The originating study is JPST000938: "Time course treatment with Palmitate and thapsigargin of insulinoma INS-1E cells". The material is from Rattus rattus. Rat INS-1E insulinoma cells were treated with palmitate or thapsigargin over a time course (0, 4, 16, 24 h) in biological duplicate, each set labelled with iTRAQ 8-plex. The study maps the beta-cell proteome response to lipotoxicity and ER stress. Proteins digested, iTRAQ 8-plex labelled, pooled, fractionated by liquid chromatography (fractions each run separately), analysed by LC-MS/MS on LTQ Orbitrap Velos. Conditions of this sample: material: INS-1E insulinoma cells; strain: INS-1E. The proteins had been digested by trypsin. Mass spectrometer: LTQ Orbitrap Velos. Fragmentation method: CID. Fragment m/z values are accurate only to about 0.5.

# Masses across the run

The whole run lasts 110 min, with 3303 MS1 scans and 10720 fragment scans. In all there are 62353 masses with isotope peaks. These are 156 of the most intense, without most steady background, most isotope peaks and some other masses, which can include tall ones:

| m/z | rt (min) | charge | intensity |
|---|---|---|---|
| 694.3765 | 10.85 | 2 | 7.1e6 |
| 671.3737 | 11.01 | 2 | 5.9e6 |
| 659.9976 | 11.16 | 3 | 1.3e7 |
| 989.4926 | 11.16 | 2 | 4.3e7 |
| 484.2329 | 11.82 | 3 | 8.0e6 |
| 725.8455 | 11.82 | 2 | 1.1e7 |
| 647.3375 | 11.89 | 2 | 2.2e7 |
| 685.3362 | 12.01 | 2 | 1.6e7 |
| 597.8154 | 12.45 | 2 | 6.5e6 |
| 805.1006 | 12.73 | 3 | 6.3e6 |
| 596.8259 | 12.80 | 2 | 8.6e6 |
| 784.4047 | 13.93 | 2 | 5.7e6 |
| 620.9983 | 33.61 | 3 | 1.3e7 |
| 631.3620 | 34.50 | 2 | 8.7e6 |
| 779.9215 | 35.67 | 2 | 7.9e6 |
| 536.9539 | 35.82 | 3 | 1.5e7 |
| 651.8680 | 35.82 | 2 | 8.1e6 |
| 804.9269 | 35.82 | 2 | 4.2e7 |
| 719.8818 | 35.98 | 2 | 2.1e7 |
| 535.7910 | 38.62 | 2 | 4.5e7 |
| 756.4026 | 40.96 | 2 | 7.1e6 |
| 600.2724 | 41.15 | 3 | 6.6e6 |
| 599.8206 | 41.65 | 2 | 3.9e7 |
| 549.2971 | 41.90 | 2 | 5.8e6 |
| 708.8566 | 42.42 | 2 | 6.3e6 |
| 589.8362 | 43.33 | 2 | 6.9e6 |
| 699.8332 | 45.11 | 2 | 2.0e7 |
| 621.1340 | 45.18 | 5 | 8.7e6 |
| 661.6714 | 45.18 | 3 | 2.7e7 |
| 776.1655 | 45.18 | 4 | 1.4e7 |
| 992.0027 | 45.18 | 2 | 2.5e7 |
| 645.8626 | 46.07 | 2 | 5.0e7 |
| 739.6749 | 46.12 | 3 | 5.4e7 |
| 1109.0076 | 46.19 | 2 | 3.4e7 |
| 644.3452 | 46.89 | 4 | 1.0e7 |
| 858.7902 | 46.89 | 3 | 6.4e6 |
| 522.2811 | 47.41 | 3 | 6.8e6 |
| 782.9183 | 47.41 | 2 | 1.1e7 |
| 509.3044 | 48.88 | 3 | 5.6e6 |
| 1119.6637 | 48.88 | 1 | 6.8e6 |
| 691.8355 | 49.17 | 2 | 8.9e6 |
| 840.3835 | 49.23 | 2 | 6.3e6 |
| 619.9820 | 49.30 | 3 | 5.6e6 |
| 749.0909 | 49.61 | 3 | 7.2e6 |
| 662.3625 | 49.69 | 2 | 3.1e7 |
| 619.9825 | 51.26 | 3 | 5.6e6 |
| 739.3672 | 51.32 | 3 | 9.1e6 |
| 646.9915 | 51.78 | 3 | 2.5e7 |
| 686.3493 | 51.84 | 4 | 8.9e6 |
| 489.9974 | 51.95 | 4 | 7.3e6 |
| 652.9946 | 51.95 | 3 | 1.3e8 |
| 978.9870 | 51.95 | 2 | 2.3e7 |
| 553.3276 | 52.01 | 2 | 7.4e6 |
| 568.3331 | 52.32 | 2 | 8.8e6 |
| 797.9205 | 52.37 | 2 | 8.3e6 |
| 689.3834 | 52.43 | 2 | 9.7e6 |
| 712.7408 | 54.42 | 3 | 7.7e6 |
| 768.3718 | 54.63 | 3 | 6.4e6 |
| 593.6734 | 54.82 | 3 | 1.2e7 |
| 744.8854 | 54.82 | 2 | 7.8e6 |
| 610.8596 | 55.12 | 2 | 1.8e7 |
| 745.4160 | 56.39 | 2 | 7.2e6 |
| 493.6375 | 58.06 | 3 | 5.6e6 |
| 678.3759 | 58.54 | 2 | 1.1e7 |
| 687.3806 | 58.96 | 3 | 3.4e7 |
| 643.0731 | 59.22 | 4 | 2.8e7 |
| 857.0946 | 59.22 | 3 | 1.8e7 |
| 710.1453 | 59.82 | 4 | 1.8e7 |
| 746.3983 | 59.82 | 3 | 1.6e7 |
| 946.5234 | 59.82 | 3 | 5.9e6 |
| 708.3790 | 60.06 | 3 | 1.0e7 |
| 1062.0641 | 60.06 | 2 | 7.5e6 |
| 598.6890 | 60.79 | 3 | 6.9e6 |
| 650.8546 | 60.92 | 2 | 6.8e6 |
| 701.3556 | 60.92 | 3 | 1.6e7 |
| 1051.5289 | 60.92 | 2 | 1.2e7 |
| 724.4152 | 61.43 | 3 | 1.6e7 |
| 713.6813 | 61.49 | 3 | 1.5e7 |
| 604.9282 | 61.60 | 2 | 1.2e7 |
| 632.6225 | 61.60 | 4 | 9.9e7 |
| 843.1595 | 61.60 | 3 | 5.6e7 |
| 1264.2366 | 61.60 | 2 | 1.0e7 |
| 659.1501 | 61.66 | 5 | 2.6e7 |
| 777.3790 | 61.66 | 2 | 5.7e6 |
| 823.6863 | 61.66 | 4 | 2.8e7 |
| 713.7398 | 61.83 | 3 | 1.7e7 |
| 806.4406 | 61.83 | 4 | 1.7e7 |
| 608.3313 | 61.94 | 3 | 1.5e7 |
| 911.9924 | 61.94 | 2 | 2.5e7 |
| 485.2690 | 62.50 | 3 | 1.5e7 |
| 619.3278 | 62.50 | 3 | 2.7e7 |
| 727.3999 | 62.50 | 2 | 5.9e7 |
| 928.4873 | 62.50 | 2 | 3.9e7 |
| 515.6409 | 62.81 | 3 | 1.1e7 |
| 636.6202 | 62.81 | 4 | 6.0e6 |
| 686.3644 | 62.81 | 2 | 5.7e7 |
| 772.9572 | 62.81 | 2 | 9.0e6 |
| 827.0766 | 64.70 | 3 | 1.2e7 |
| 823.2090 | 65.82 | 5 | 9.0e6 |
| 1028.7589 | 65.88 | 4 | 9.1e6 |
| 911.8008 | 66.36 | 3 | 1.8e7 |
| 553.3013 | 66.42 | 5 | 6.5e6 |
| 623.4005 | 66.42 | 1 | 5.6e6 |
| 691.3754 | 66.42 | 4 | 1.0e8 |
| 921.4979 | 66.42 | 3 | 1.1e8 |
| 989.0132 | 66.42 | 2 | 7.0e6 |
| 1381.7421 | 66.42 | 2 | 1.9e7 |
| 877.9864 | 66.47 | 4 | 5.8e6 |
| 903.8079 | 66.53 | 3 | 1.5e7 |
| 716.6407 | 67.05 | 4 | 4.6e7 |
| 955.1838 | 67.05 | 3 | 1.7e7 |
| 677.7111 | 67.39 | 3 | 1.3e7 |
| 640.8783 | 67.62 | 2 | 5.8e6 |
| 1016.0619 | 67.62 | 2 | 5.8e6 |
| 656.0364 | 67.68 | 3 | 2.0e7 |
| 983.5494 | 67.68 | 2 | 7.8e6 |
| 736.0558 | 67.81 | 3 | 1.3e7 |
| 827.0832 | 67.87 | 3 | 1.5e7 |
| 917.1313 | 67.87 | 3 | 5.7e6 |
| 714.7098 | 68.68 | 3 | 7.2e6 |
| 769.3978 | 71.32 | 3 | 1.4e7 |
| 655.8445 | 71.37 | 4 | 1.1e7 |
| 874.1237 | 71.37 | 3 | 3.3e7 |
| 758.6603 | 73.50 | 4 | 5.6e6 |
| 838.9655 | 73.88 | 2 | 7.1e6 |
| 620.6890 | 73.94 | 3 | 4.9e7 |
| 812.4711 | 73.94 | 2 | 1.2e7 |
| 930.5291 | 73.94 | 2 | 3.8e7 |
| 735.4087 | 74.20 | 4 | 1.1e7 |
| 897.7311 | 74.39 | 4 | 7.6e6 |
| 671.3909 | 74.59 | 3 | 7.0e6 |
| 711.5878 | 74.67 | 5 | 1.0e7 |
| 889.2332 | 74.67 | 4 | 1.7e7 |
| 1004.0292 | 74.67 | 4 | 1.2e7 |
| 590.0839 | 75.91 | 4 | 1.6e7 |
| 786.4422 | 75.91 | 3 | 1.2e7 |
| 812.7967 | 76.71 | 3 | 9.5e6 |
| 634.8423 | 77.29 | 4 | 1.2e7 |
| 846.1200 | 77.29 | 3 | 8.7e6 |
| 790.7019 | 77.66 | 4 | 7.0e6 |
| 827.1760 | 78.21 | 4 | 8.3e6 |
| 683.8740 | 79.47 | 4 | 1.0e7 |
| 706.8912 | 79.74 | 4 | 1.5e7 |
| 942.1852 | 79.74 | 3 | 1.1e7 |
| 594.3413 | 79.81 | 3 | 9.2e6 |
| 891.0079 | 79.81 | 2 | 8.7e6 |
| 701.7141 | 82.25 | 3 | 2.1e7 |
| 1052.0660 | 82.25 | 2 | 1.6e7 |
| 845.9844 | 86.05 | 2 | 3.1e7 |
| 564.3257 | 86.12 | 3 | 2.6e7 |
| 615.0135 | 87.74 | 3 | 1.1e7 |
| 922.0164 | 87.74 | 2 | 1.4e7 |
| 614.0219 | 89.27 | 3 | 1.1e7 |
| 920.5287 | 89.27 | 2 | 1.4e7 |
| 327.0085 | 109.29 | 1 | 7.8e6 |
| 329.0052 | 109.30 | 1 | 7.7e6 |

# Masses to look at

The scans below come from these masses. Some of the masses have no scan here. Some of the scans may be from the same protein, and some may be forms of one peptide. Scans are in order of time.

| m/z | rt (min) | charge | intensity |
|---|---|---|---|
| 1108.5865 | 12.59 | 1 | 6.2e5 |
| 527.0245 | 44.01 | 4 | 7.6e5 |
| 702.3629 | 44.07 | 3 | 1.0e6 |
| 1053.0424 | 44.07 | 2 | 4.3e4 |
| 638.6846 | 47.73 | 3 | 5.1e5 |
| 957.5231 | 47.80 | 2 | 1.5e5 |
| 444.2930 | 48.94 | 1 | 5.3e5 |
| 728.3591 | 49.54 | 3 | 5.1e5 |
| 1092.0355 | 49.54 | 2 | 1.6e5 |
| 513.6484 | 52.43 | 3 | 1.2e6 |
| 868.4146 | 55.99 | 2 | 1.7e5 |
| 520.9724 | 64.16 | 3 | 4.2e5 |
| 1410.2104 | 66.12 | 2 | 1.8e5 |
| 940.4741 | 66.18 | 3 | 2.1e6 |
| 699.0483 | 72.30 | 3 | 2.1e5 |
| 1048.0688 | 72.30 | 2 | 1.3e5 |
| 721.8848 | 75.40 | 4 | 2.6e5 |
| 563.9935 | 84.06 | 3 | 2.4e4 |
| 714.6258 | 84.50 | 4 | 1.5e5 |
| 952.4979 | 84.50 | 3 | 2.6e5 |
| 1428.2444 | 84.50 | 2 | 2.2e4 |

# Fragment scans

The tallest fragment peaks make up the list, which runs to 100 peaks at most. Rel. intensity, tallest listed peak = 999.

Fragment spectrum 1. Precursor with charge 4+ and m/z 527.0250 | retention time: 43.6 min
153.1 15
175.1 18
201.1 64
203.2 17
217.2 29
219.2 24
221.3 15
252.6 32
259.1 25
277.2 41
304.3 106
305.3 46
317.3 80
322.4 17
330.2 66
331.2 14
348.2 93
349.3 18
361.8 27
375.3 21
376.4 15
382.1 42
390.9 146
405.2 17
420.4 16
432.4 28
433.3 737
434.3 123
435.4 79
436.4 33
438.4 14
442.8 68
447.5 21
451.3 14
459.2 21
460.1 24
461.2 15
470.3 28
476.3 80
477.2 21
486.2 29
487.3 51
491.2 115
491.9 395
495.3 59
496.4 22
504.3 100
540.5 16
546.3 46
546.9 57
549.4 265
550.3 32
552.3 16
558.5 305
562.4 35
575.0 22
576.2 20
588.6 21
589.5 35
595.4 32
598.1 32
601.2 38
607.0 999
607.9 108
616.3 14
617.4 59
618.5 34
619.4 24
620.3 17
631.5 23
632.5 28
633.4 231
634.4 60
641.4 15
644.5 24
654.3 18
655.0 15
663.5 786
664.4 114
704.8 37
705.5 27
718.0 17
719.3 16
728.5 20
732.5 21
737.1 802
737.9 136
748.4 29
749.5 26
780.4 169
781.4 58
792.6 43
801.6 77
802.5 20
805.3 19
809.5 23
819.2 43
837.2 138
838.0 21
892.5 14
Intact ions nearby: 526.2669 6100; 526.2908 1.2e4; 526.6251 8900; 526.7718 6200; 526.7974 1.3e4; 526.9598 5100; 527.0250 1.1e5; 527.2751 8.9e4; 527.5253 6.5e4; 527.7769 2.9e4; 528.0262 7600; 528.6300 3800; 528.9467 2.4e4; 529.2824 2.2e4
Shortlist:
#1 [+304.2054]-QAEM[+15.9949]LDDLM[+15.9949]DK[+304.2054]R: 99%
Source protein: Adenylate kinase 2, mitochondrial (Ak2, P29410, Rattus norvegicus)
Labelled peaks:
ion	m/z
y2++	304.3
b4++	390.9
b1	433.3
b1 M+1	434.3
b2-NH3	487.3
y9+++ or y5++	491.9
b2	504.3
y6++	549.4
y11+++	558.5
y2-H2O	589.5
y7++	607.0
b3	633.4
b3 M+1	634.4
y8++	663.5
y9++	737.1
b4	780.4
b4 M+1	781.4
y11++	837.2

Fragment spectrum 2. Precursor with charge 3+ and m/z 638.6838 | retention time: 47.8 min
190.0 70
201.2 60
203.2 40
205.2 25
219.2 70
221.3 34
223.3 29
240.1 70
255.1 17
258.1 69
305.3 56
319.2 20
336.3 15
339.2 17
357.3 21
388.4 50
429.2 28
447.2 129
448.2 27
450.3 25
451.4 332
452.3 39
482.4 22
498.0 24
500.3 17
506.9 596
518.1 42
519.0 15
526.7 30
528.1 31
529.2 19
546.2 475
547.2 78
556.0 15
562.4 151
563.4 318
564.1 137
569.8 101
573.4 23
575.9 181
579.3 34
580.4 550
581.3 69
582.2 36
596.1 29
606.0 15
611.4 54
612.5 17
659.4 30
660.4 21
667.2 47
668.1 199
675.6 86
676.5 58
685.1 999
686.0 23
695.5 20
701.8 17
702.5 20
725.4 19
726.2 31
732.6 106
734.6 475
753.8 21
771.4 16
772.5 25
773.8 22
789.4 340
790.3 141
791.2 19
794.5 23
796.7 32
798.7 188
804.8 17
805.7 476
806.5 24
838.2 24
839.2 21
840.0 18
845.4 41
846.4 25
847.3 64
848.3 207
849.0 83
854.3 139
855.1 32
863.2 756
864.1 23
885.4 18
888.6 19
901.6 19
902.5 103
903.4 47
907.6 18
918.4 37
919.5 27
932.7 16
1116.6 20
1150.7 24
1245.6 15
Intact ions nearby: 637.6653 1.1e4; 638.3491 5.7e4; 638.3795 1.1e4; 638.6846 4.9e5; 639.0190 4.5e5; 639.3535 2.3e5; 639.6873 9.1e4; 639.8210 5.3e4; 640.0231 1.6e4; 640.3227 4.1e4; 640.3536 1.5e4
Shortlist:
#1 [+42.0106]-M[+15.9949]EQVNELK[+304.2054]EK[+304.2054]: 99%
Source protein: Stress-induced-phosphoprotein 1 (Stip1, O35814, Rattus norvegicus)
Labelled peaks:
ion	m/z
b1	190.0
b2	319.2
b3-H2O	429.2
b3	447.2
b3 M+1	448.2
y1	451.4
y1 M+1	452.3
y3++	506.9
b4	546.2
b4 M+1	547.2
y2-H2O	562.4
y4++ or y2-NH3	563.4
y9-H2O+++	569.8
y9+++	575.9
y2	580.4
y2 M+1	581.3
b8++	668.1
y6++	685.1
b9++	732.6
y7++	734.6
b6	789.4
b6 M+1	790.3
y8++	798.7
y9-H2O++	854.3
y9++	863.2
b7	902.5
b7 M+1	903.4

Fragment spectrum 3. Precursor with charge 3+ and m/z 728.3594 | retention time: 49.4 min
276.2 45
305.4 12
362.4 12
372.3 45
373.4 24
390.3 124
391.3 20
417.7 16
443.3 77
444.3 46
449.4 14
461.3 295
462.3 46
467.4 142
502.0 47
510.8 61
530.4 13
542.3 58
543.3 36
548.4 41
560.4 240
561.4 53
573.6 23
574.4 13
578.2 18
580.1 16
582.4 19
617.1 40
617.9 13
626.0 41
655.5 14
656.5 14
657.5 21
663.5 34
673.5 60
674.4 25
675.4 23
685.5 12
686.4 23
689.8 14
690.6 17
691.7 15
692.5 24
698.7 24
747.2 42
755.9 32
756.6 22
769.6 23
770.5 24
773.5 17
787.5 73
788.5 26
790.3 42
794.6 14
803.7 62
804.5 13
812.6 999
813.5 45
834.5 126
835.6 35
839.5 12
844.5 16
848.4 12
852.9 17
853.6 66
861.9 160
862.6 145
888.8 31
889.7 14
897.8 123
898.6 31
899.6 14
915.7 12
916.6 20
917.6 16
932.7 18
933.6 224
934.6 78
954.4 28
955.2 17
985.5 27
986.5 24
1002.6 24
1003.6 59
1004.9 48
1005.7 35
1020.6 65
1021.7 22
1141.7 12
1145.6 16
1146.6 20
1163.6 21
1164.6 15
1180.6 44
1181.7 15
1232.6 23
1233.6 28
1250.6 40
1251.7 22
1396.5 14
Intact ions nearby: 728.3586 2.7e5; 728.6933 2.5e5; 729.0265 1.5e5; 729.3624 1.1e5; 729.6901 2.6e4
Shortlist:
#1 [+304.2054]-GSVDGNVSC[+57.0215]SENLVANTR: 99%
Source protein: PHD finger protein 3 (Phf3, D3ZKI5, Rattus norvegicus)
Labelled peaks:
ion	m/z
y2	276.2
y3-H2O	372.3
y3	390.3
y3 M+1	391.3
y4-H2O	443.3
y4	461.3
y4 M+1	462.3
b7++	467.4
b3	548.4
y5	560.4
y5 M+1	561.4
b4	663.5
y6	673.5
y6 M+1	674.4
a5	692.5
b12++	755.9
y7-H2O	769.6
y7-NH3	770.5
y7	787.5
y7 M+1	788.5
b13++	812.6
b6	834.5
b6 M+1	835.6
b14++	861.9
b15++	897.8
b7	933.6
b7 M+1	934.6
b8-H2O	1002.6
b8	1020.6
b8 M+1	1021.7
y10	1163.6
y10 M+1	1164.6
b9	1180.6
b9 M+1	1181.7

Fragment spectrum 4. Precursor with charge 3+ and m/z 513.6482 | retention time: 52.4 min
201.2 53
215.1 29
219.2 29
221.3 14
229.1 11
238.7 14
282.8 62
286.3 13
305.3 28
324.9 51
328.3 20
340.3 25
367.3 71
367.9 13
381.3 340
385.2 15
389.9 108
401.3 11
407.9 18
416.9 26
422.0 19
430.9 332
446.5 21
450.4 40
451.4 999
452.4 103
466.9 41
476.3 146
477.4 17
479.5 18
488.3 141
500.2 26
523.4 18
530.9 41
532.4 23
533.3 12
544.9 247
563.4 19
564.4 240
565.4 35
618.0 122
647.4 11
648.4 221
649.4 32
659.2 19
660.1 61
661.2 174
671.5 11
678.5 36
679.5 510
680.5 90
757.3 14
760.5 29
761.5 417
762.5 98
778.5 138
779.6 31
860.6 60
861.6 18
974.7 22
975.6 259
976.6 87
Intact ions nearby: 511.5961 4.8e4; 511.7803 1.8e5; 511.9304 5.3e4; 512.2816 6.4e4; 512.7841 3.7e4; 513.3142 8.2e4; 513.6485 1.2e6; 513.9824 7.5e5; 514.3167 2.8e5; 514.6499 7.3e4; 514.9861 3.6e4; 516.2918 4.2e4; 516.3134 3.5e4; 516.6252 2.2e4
Shortlist:
#1 [+304.2054]-NNDLTLLK[+304.2054]: 35%
#2 [+304.2054]-NNDITLLK[+304.2054]: 35%
#3 anything else: 30%
Source protein: Proteasome 20S subunit beta 10 (Ctrl, G3V8J3, Rattus norvegicus), if the peptide is right
Labelled peaks for the first candidate:
ion	m/z
y2++	282.8
b4++	381.3
y4++	389.9
y5++	446.5
y1	451.4
y1 M+1	452.4
b6++	488.3
b7++	544.9
y2	564.4
y2 M+1	565.4
b3	648.4
b3 M+1	649.4
y4-H2O	760.5
b4	761.5
b4 M+1	762.5
y4	778.5
y4 M+1	779.6
b6	975.6
b6 M+1	976.6

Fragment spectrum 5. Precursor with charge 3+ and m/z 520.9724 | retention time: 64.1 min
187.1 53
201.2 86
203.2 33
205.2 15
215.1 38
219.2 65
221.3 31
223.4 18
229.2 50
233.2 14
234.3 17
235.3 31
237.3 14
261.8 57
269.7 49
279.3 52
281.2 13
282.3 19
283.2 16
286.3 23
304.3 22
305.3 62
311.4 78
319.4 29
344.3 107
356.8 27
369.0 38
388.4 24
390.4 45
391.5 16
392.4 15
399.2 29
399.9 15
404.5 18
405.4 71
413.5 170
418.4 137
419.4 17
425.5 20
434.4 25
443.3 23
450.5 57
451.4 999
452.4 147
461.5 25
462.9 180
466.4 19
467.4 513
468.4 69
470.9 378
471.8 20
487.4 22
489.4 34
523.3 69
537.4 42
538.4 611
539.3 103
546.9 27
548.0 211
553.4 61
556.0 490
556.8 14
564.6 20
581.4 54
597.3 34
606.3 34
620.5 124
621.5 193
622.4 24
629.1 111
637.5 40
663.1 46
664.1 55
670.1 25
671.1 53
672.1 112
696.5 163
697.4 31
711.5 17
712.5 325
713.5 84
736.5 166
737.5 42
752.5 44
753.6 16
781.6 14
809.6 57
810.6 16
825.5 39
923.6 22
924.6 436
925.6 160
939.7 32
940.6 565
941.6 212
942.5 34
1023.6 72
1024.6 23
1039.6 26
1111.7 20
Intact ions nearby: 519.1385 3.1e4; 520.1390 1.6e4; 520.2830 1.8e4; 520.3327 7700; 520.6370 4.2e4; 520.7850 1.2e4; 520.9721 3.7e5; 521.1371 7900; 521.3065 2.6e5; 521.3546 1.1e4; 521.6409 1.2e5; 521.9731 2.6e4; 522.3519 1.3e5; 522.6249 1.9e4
Shortlist: no confident match

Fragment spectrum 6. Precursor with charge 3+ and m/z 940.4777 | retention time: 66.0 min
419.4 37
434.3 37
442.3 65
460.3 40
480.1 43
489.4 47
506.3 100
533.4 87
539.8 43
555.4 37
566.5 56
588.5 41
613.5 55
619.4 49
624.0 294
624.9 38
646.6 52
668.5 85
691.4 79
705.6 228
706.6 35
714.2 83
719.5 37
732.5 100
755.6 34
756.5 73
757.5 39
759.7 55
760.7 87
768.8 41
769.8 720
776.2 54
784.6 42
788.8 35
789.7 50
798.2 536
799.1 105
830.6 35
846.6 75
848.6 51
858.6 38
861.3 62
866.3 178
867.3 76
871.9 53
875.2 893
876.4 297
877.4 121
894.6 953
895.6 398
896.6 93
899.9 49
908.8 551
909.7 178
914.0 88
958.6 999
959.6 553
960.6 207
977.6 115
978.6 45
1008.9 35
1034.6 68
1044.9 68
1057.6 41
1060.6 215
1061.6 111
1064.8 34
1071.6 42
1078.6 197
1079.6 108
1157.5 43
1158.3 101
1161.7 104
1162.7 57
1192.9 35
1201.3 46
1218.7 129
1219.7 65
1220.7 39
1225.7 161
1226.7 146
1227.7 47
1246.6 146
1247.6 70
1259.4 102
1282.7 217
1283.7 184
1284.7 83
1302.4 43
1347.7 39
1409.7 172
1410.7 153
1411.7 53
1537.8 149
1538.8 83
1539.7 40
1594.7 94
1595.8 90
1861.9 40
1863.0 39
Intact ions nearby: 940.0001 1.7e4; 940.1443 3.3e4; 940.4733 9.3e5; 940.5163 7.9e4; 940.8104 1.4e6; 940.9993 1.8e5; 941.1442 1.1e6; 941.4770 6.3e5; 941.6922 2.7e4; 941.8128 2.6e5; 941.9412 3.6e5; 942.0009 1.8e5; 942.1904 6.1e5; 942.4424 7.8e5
Shortlist:
#1 [+304.2054]-EREEETPAYQGPGIPELLSPM[+15.9949]R: 99%
Source protein: Protein OS-9 (Os9, Q5RKH6, Rattus norvegicus)
Labelled peaks:
ion	m/z
y3	419.4
b1	434.3
y4	506.3
b6++	539.8
b7++	588.5
y11++	613.5
y5	619.4
b8++	624.0
a3	691.4
b9++ or y13++	705.6
b3	719.5
y6	732.5
b10++	769.8
b11++	798.2
b12++	846.6
b13++	875.2
y8	958.6
y8 M+1	959.6
b5	977.6
b5 M+1	978.6
b6-H2O	1060.6
b6-H2O M+1	1061.6
y9	1071.6
b6	1078.6
b6 M+1	1079.6
b19++	1201.3
a8	1218.7
y11	1225.7
y11 M+1	1226.7
b8	1246.6
b8 M+1	1247.6
y12	1282.7
y12 M+1	1283.7
b9	1409.7
b10	1537.8
b10 M+1	1538.8
b11	1594.7
b11 M+1	1595.8
b14	1861.9
b14 M+1	1863.0

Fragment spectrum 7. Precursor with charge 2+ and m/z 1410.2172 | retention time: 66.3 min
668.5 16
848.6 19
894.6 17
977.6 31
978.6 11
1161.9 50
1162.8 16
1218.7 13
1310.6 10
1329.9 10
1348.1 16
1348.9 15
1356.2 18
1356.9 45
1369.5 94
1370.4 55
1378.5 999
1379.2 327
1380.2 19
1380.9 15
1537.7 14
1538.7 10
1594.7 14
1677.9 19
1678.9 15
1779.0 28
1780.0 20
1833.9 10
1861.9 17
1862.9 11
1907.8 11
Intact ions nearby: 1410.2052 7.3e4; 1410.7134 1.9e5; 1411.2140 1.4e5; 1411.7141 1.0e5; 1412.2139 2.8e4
Same neutral mass as scan 6, at another charge and at about the same time. Shared peaks include that scan's b10, b11 and b14.
Shortlist:
#1 [+304.2054]-EREEETPAYQGPGIPELLSPM[+15.9949]R: 60%
#2 anything else: 40%
Source protein: Protein OS-9 (Os9, Q5RKH6, Rattus norvegicus), if the peptide is right
Labelled peaks:
ion	m/z
b10	1537.7
b10 M+1	1538.7
b11	1594.7
b14	1861.9
b14 M+1	1862.9

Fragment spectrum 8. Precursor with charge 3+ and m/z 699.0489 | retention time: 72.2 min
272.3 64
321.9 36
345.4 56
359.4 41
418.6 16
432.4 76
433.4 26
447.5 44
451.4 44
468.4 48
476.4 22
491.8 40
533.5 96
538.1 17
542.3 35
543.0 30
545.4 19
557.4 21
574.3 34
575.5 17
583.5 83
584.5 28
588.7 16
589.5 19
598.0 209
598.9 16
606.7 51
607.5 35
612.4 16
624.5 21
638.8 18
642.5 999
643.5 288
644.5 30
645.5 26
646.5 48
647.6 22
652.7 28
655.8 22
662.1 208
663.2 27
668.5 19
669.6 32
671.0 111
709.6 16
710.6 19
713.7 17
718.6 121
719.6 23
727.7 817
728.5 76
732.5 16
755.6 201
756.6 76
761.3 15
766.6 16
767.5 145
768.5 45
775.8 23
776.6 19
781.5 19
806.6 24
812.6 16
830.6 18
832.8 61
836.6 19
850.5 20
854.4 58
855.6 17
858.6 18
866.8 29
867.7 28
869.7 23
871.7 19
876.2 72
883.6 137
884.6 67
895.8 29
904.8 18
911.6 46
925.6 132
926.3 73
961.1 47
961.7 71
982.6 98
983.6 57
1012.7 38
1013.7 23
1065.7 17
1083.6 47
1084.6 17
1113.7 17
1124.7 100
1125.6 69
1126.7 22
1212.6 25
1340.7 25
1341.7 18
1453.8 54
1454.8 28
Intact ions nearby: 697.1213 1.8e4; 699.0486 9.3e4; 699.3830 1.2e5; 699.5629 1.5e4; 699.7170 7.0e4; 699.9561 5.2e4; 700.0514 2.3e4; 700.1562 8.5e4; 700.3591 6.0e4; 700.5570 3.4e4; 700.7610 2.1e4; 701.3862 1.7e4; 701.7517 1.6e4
Shortlist:
#1 [+304.2054]-YDLASGATEQLPLSGLR: 99%
Source protein: Sortilin-related receptor (Sorl1, P0DSP1, Rattus norvegicus)
Labelled peaks:
ion	m/z
y3	345.4
y4	432.4
b1	468.4
b8-H2O++	533.5
b8++	542.3
y10++	557.4
b2	583.5
b2 M+1	584.5
b9-H2O++	598.0
y6-H2O	624.5
y6	642.5
y6 M+1	643.5
b10-H2O++	662.1
b10++	671.0
b11-H2O++	718.6
b11++	727.7
y7	755.6
y7 M+1	756.6
b4	767.5
b4 M+1	768.5
b14++	876.2
y8	883.6
y8 M+1	884.6
b6	911.6
b16++	961.1
b7	982.6
b7 M+1	983.6
y9	1012.7
y9 M+1	1013.7
b8	1083.6
b8 M+1	1084.6
y10	1113.7
b9	1212.6
b11	1453.8
b11 M+1	1454.8

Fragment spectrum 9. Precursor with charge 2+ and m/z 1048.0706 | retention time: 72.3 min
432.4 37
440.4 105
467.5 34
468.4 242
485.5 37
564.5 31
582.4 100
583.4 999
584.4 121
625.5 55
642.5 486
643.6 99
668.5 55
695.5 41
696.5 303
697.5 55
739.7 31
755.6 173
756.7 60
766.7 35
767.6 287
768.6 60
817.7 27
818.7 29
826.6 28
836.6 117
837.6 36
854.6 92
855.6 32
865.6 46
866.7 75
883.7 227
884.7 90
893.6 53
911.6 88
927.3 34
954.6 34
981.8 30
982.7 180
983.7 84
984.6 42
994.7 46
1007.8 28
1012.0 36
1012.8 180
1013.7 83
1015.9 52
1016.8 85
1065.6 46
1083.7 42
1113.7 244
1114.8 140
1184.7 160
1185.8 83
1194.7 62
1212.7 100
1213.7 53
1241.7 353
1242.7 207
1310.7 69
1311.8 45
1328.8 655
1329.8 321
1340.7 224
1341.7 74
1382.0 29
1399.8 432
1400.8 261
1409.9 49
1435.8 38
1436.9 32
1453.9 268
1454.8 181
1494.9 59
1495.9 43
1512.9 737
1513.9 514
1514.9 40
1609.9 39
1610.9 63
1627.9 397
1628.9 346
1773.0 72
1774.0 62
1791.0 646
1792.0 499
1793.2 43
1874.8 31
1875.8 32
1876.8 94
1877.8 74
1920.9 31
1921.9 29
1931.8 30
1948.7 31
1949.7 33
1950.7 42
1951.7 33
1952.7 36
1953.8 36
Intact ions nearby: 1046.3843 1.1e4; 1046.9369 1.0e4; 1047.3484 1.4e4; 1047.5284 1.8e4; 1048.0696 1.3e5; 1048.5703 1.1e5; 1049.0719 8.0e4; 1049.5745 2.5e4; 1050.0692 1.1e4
Same neutral mass as scan 8, in a different charge state and at about the same time. Shared peaks include scan 8's b9, b11, y4, y6, y7, y8, y9 and y10.
Shortlist:
#1 [+304.2054]-YDLASGATEQLPLSGLR: 99%
Source protein: Sortilin-related receptor (Sorl1, P0DSP1, Rattus norvegicus)
Labelled peaks:
ion	m/z
y4	432.4
a1	440.4
b1	468.4
b2	583.4
b2 M+1	584.4
y6-NH3	625.5
y6	642.5
y6 M+1	643.6
a3	668.5
b3	696.5
b3 M+1	697.5
a4	739.7
y7	755.6
y7 M+1	756.7
b4	767.6
b4 M+1	768.6
a5	826.6
b5-H2O	836.6
b5-H2O M+1	837.6
b5	854.6
b5 M+1	855.6
y8-H2O	865.6
y8-NH3	866.7
y8	883.7
y8 M+1	884.7
b6-H2O	893.6
b6	911.6
a7	954.6
b7	982.7
b7 M+1	983.7
y9-H2O	994.7
y9	1012.8
y9 M+1	1013.7
b8-H2O	1065.6
b8	1083.7
y10	1113.7
y10 M+1	1114.8
y11	1184.7
y11 M+1	1185.8
b9-H2O	1194.7
b9	1212.7
b9 M+1	1213.7
y12	1241.7
y12 M+1	1242.7
y13	1328.8
y13 M+1	1329.8
b10	1340.7
b10 M+1	1341.7
y14	1399.8
y14 M+1	1400.8
b11-H2O	1435.8
b11	1453.9
b11 M+1	1454.8
y15-H2O	1494.9
y15	1512.9
y15 M+1	1513.9
y16-H2O	1609.9
y16-NH3	1610.9
y16	1627.9
y16 M+1	1628.9
b15-NH3	1791.0
b15-NH3 M+1	1792.0

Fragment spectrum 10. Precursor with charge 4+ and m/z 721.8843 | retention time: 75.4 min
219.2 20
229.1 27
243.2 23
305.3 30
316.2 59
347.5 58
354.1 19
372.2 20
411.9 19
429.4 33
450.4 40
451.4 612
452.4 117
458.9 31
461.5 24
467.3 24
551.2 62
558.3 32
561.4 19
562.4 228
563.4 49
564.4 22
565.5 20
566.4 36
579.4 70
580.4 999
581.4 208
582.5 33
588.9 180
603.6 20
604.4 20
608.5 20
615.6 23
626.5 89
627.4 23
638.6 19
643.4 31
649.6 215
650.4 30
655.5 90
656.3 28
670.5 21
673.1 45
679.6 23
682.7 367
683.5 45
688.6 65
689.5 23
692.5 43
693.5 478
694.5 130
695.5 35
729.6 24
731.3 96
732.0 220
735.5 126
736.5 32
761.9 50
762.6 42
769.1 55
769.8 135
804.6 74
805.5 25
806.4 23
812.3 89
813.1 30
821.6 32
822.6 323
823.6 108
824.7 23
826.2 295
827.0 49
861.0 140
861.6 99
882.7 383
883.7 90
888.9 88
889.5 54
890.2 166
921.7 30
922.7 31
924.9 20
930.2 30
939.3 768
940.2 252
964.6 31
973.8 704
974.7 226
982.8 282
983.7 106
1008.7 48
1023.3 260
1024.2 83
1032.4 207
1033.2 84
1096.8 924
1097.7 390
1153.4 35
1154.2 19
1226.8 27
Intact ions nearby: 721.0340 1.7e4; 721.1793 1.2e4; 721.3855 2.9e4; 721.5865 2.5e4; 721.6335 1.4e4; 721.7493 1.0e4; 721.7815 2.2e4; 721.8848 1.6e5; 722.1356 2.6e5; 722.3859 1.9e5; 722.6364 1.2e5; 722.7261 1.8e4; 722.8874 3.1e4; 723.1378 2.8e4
Shortlist:
#1 [+304.2054]-DSLDPSFTHAM[+15.9949]QLLSVEIEK[+304.2054]: 99%
Source protein: KH domain-containing, RNA-binding, signal transduction-associated protein 1 (Khdrbs1, Q91V33, Rattus norvegicus)
Labelled peaks:
ion	m/z
y1	451.4
y1 M+1	452.4
y2-H2O	562.4
y2	580.4
y2 M+1	581.4
b10++	688.6
y3	693.5
y3 M+1	694.5
b4	735.5
b4 M+1	736.5
b11++	761.9
y4	822.6
y4 M+1	823.6
b12++	826.2
b13++	882.7
y5	921.7
b14++	939.3
b15-H2O++	973.8
b15++	982.8
y6	1008.7
b16-H2O++	1023.3
b16++	1032.4
b17++	1096.8

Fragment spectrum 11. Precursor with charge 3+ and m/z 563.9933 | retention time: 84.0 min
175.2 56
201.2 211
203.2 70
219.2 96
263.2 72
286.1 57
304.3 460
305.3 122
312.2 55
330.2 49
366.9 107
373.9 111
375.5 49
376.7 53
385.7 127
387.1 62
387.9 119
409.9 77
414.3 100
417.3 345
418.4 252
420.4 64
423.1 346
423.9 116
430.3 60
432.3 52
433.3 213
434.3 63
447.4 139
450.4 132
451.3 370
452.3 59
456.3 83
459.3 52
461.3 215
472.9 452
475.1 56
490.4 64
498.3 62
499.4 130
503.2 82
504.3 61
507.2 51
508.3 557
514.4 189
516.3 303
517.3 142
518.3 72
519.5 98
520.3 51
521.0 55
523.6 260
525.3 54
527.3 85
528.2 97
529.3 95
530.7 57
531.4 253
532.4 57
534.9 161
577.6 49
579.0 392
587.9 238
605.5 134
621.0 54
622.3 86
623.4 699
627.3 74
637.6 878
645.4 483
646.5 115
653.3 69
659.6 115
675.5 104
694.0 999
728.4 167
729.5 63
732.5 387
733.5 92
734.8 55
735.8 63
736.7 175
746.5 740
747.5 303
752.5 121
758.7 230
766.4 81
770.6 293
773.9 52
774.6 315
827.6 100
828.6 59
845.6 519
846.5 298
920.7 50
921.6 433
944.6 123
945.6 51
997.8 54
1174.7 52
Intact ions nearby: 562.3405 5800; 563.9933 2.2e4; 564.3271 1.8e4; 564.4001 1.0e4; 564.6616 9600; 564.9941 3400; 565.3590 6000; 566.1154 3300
Shortlist:
#1 [+304.2054]-QIEGLVTEVLER: 99%
Source protein: Protein OS-9 (Os9, Q5RKH6, Rattus norvegicus)
Labelled peaks:
ion	m/z
y1	175.2
y2-H2O	286.1
y2	304.3
b4++	366.9
y6++	373.9
y3	417.3
y7++	423.1
b1	433.3
b1 M+1	434.3
b6++	472.9
y4-H2O	498.3
y9-H2O++ or y4-NH3	499.4
y9++	508.3
b7-H2O++	514.4
y4	516.3
y4 M+1	517.3
b7++	523.6
b8-H2O++	579.0
b8++	587.9
y5-H2O	627.3
b9++	637.6
y5	645.4
y5 M+1	646.5
b3	675.5
b10++	694.0
b4	732.5
b4 M+1	733.5
y6	746.5
y6 M+1	747.5
b11++	758.7
b5-H2O or y7-H2O	827.6
y7 or b5	845.6
b6	944.6
b6 M+1	945.6
b8	1174.7

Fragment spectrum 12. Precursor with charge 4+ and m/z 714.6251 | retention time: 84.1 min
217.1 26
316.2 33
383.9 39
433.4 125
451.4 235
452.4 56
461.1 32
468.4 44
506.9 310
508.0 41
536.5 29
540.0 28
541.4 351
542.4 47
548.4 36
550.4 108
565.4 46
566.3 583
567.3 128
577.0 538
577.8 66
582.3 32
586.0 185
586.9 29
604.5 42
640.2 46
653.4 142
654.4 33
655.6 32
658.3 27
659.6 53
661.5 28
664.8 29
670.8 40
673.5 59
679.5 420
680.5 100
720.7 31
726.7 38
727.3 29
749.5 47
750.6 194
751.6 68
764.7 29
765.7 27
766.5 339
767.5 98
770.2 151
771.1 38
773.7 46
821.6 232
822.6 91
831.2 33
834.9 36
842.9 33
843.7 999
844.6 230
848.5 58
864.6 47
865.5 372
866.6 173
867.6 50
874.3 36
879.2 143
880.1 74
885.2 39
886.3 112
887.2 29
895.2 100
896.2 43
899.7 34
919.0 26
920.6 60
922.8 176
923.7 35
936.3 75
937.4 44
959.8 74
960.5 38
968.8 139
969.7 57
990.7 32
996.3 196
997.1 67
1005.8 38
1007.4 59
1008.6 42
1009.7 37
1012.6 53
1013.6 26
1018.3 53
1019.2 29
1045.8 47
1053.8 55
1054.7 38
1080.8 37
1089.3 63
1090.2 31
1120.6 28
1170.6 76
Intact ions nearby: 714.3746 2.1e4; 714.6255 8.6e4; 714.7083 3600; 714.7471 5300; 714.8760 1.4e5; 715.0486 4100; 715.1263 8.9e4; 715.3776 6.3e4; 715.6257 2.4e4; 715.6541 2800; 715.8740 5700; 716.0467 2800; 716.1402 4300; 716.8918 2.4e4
Shortlist:
#1 [+304.2054]-YNALVM[+15.9949]SAFNNDAGFVAALDK[+304.2054]: 99%
Source protein: Cullin-1 (Cul1, A0A8I5Y0H0, Rattus norvegicus)
Labelled peaks:
ion	m/z
y1-H2O or b5++	433.4
y1	451.4
y1 M+1	452.4
b1	468.4
b6++	506.9
y2-H2O	548.4
b7++	550.4
b2-NH3	565.4
y2	566.3
y2 M+1	567.3
b2	582.3
b8++	586.0
b3	653.4
b3 M+1	654.4
y3-H2O	661.5
y3	679.5
y3 M+1	680.5
b4-NH3	749.5
y4	750.6
y4 M+1	751.6
b4	766.5
b4 M+1	767.5
y12++	770.2
y5	821.6
y5 M+1	822.6
y13++	843.7
b5-NH3	848.5
b5	865.5
y14++	879.2
b14++	895.2
y6	920.6
y15++	922.8
b15++	968.8
y16++	996.3
b6	1012.6
b6 M+1	1013.6

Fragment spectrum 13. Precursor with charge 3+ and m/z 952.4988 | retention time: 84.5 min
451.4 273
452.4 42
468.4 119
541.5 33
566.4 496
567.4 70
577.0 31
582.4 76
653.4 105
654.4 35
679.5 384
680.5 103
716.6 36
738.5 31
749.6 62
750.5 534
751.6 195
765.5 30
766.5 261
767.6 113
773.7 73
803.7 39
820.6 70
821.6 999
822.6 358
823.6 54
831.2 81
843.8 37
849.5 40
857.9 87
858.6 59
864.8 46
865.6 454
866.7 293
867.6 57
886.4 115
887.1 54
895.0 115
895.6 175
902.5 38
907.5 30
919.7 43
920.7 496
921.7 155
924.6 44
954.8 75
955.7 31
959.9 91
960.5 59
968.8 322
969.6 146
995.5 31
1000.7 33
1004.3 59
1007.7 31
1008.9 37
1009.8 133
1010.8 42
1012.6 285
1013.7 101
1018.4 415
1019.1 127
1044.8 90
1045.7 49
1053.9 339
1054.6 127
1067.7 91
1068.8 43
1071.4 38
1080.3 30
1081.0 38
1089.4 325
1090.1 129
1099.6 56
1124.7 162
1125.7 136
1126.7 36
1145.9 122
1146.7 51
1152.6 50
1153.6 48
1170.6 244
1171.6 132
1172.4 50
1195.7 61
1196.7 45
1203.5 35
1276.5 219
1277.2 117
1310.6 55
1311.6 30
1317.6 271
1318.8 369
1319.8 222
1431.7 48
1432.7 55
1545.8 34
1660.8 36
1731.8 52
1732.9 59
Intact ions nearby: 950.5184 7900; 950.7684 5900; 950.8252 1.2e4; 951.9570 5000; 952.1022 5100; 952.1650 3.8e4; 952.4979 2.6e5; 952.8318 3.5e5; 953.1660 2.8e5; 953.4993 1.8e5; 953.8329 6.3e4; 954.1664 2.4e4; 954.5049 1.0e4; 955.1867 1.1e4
The same neutral mass as scan 12, at another charge and at about the same time. Shared peaks include that scan's b14++, b15++, y1, y2, y3, y4, y5 and y6.
Shortlist:
#1 [+304.2054]-YNALVM[+15.9949]SAFNNDAGFVAALDK[+304.2054]: 99%
Source protein: Cullin-1 (Cul1, A0A8I5Y0H0, Rattus norvegicus)
Labelled peaks:
ion	m/z
y1	451.4
y1 M+1	452.4
b1	468.4
y2	566.4
y2 M+1	567.4
b2	582.4
b3	653.4
b3 M+1	654.4
y3	679.5
y3 M+1	680.5
a4	738.5
b4-NH3	749.6
y4	750.5
y4 M+1	751.6
b4	766.5
b4 M+1	767.6
y5	821.6
y5 M+1	822.6
b12++	831.2
b5	865.6
b14++	895.0
y6	920.7
y6 M+1	921.7
b15++	968.8
b6	1012.6
b6 M+1	1013.7
b16++	1018.4
b17-H2O++	1044.8
b17++	1053.9
y7	1067.7
y7 M+1	1068.8
b18++	1089.4
b7	1099.6
y8	1124.7
y8 M+1	1125.7
b19++	1145.9
b8-H2O	1152.6
b8	1170.6
b8 M+1	1171.6
y9	1195.7
y9 M+1	1196.7
b10	1431.7
b11	1545.8
b13	1731.8
b13 M+1	1732.9

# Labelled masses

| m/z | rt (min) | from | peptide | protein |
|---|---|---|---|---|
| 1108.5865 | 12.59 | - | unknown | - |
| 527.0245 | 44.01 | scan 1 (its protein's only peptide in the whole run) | [+304.2054]-QAEM[+15.9949]LDDLM[+15.9949]DK[+304.2054]R | Ak2 (rests on one peptide) |
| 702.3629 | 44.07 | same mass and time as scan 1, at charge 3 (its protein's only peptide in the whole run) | [+304.2054]-QAEM[+15.9949]LDDLM[+15.9949]DK[+304.2054]R | Ak2 (rests on one peptide) |
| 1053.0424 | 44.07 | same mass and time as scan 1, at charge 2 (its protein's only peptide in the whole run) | [+304.2054]-QAEM[+15.9949]LDDLM[+15.9949]DK[+304.2054]R | Ak2 (rests on one peptide) |
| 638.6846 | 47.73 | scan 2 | [+42.0106]-M[+15.9949]EQVNELK[+304.2054]EK[+304.2054] | Stip1 |
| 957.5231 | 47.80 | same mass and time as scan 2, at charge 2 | [+42.0106]-M[+15.9949]EQVNELK[+304.2054]EK[+304.2054] | Stip1 |
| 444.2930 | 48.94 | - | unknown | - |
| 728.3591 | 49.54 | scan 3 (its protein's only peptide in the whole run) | [+304.2054]-GSVDGNVSC[+57.0215]SENLVANTR | Phf3 (rests on one peptide) |
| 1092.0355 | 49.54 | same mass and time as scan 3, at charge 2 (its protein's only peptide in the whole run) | [+304.2054]-GSVDGNVSC[+57.0215]SENLVANTR | Phf3 (rests on one peptide) |
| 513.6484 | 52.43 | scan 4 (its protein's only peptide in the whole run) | [+304.2054]-NNDLTLLK[+304.2054] (only a guess) | Ctrl, if the peptide is right (rests on one peptide) |
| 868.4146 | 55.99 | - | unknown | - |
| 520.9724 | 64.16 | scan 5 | unknown | - |
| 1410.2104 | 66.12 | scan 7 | [+304.2054]-EREEETPAYQGPGIPELLSPM[+15.9949]R (uncertain) | Os9, if the peptide is right |
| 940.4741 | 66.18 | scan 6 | [+304.2054]-EREEETPAYQGPGIPELLSPM[+15.9949]R | Os9 |
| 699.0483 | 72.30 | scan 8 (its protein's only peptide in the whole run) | [+304.2054]-YDLASGATEQLPLSGLR | Sorl1 (rests on one peptide) |
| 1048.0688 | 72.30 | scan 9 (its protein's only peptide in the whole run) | [+304.2054]-YDLASGATEQLPLSGLR | Sorl1 (rests on one peptide) |
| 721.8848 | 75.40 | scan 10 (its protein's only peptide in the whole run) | [+304.2054]-DSLDPSFTHAM[+15.9949]QLLSVEIEK[+304.2054] | Khdrbs1 (rests on one peptide) |
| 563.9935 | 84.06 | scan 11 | [+304.2054]-QIEGLVTEVLER | Os9 |
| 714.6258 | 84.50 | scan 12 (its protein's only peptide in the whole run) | [+304.2054]-YNALVM[+15.9949]SAFNNDAGFVAALDK[+304.2054] | Cul1 (rests on one peptide) |
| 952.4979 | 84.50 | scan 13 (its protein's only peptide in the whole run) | [+304.2054]-YNALVM[+15.9949]SAFNNDAGFVAALDK[+304.2054] | Cul1 (rests on one peptide) |
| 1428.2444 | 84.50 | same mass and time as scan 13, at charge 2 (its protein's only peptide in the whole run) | [+304.2054]-YNALVM[+15.9949]SAFNNDAGFVAALDK[+304.2054] | Cul1 (rests on one peptide) |

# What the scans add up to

- Scans 6 and 11: 2 peptides of Protein OS-9 (Os9, Q5RKH6, Rattus norvegicus). These scans cover residues 85-106 and 570-581 of its 666 residues. Scan 7 may belong here too.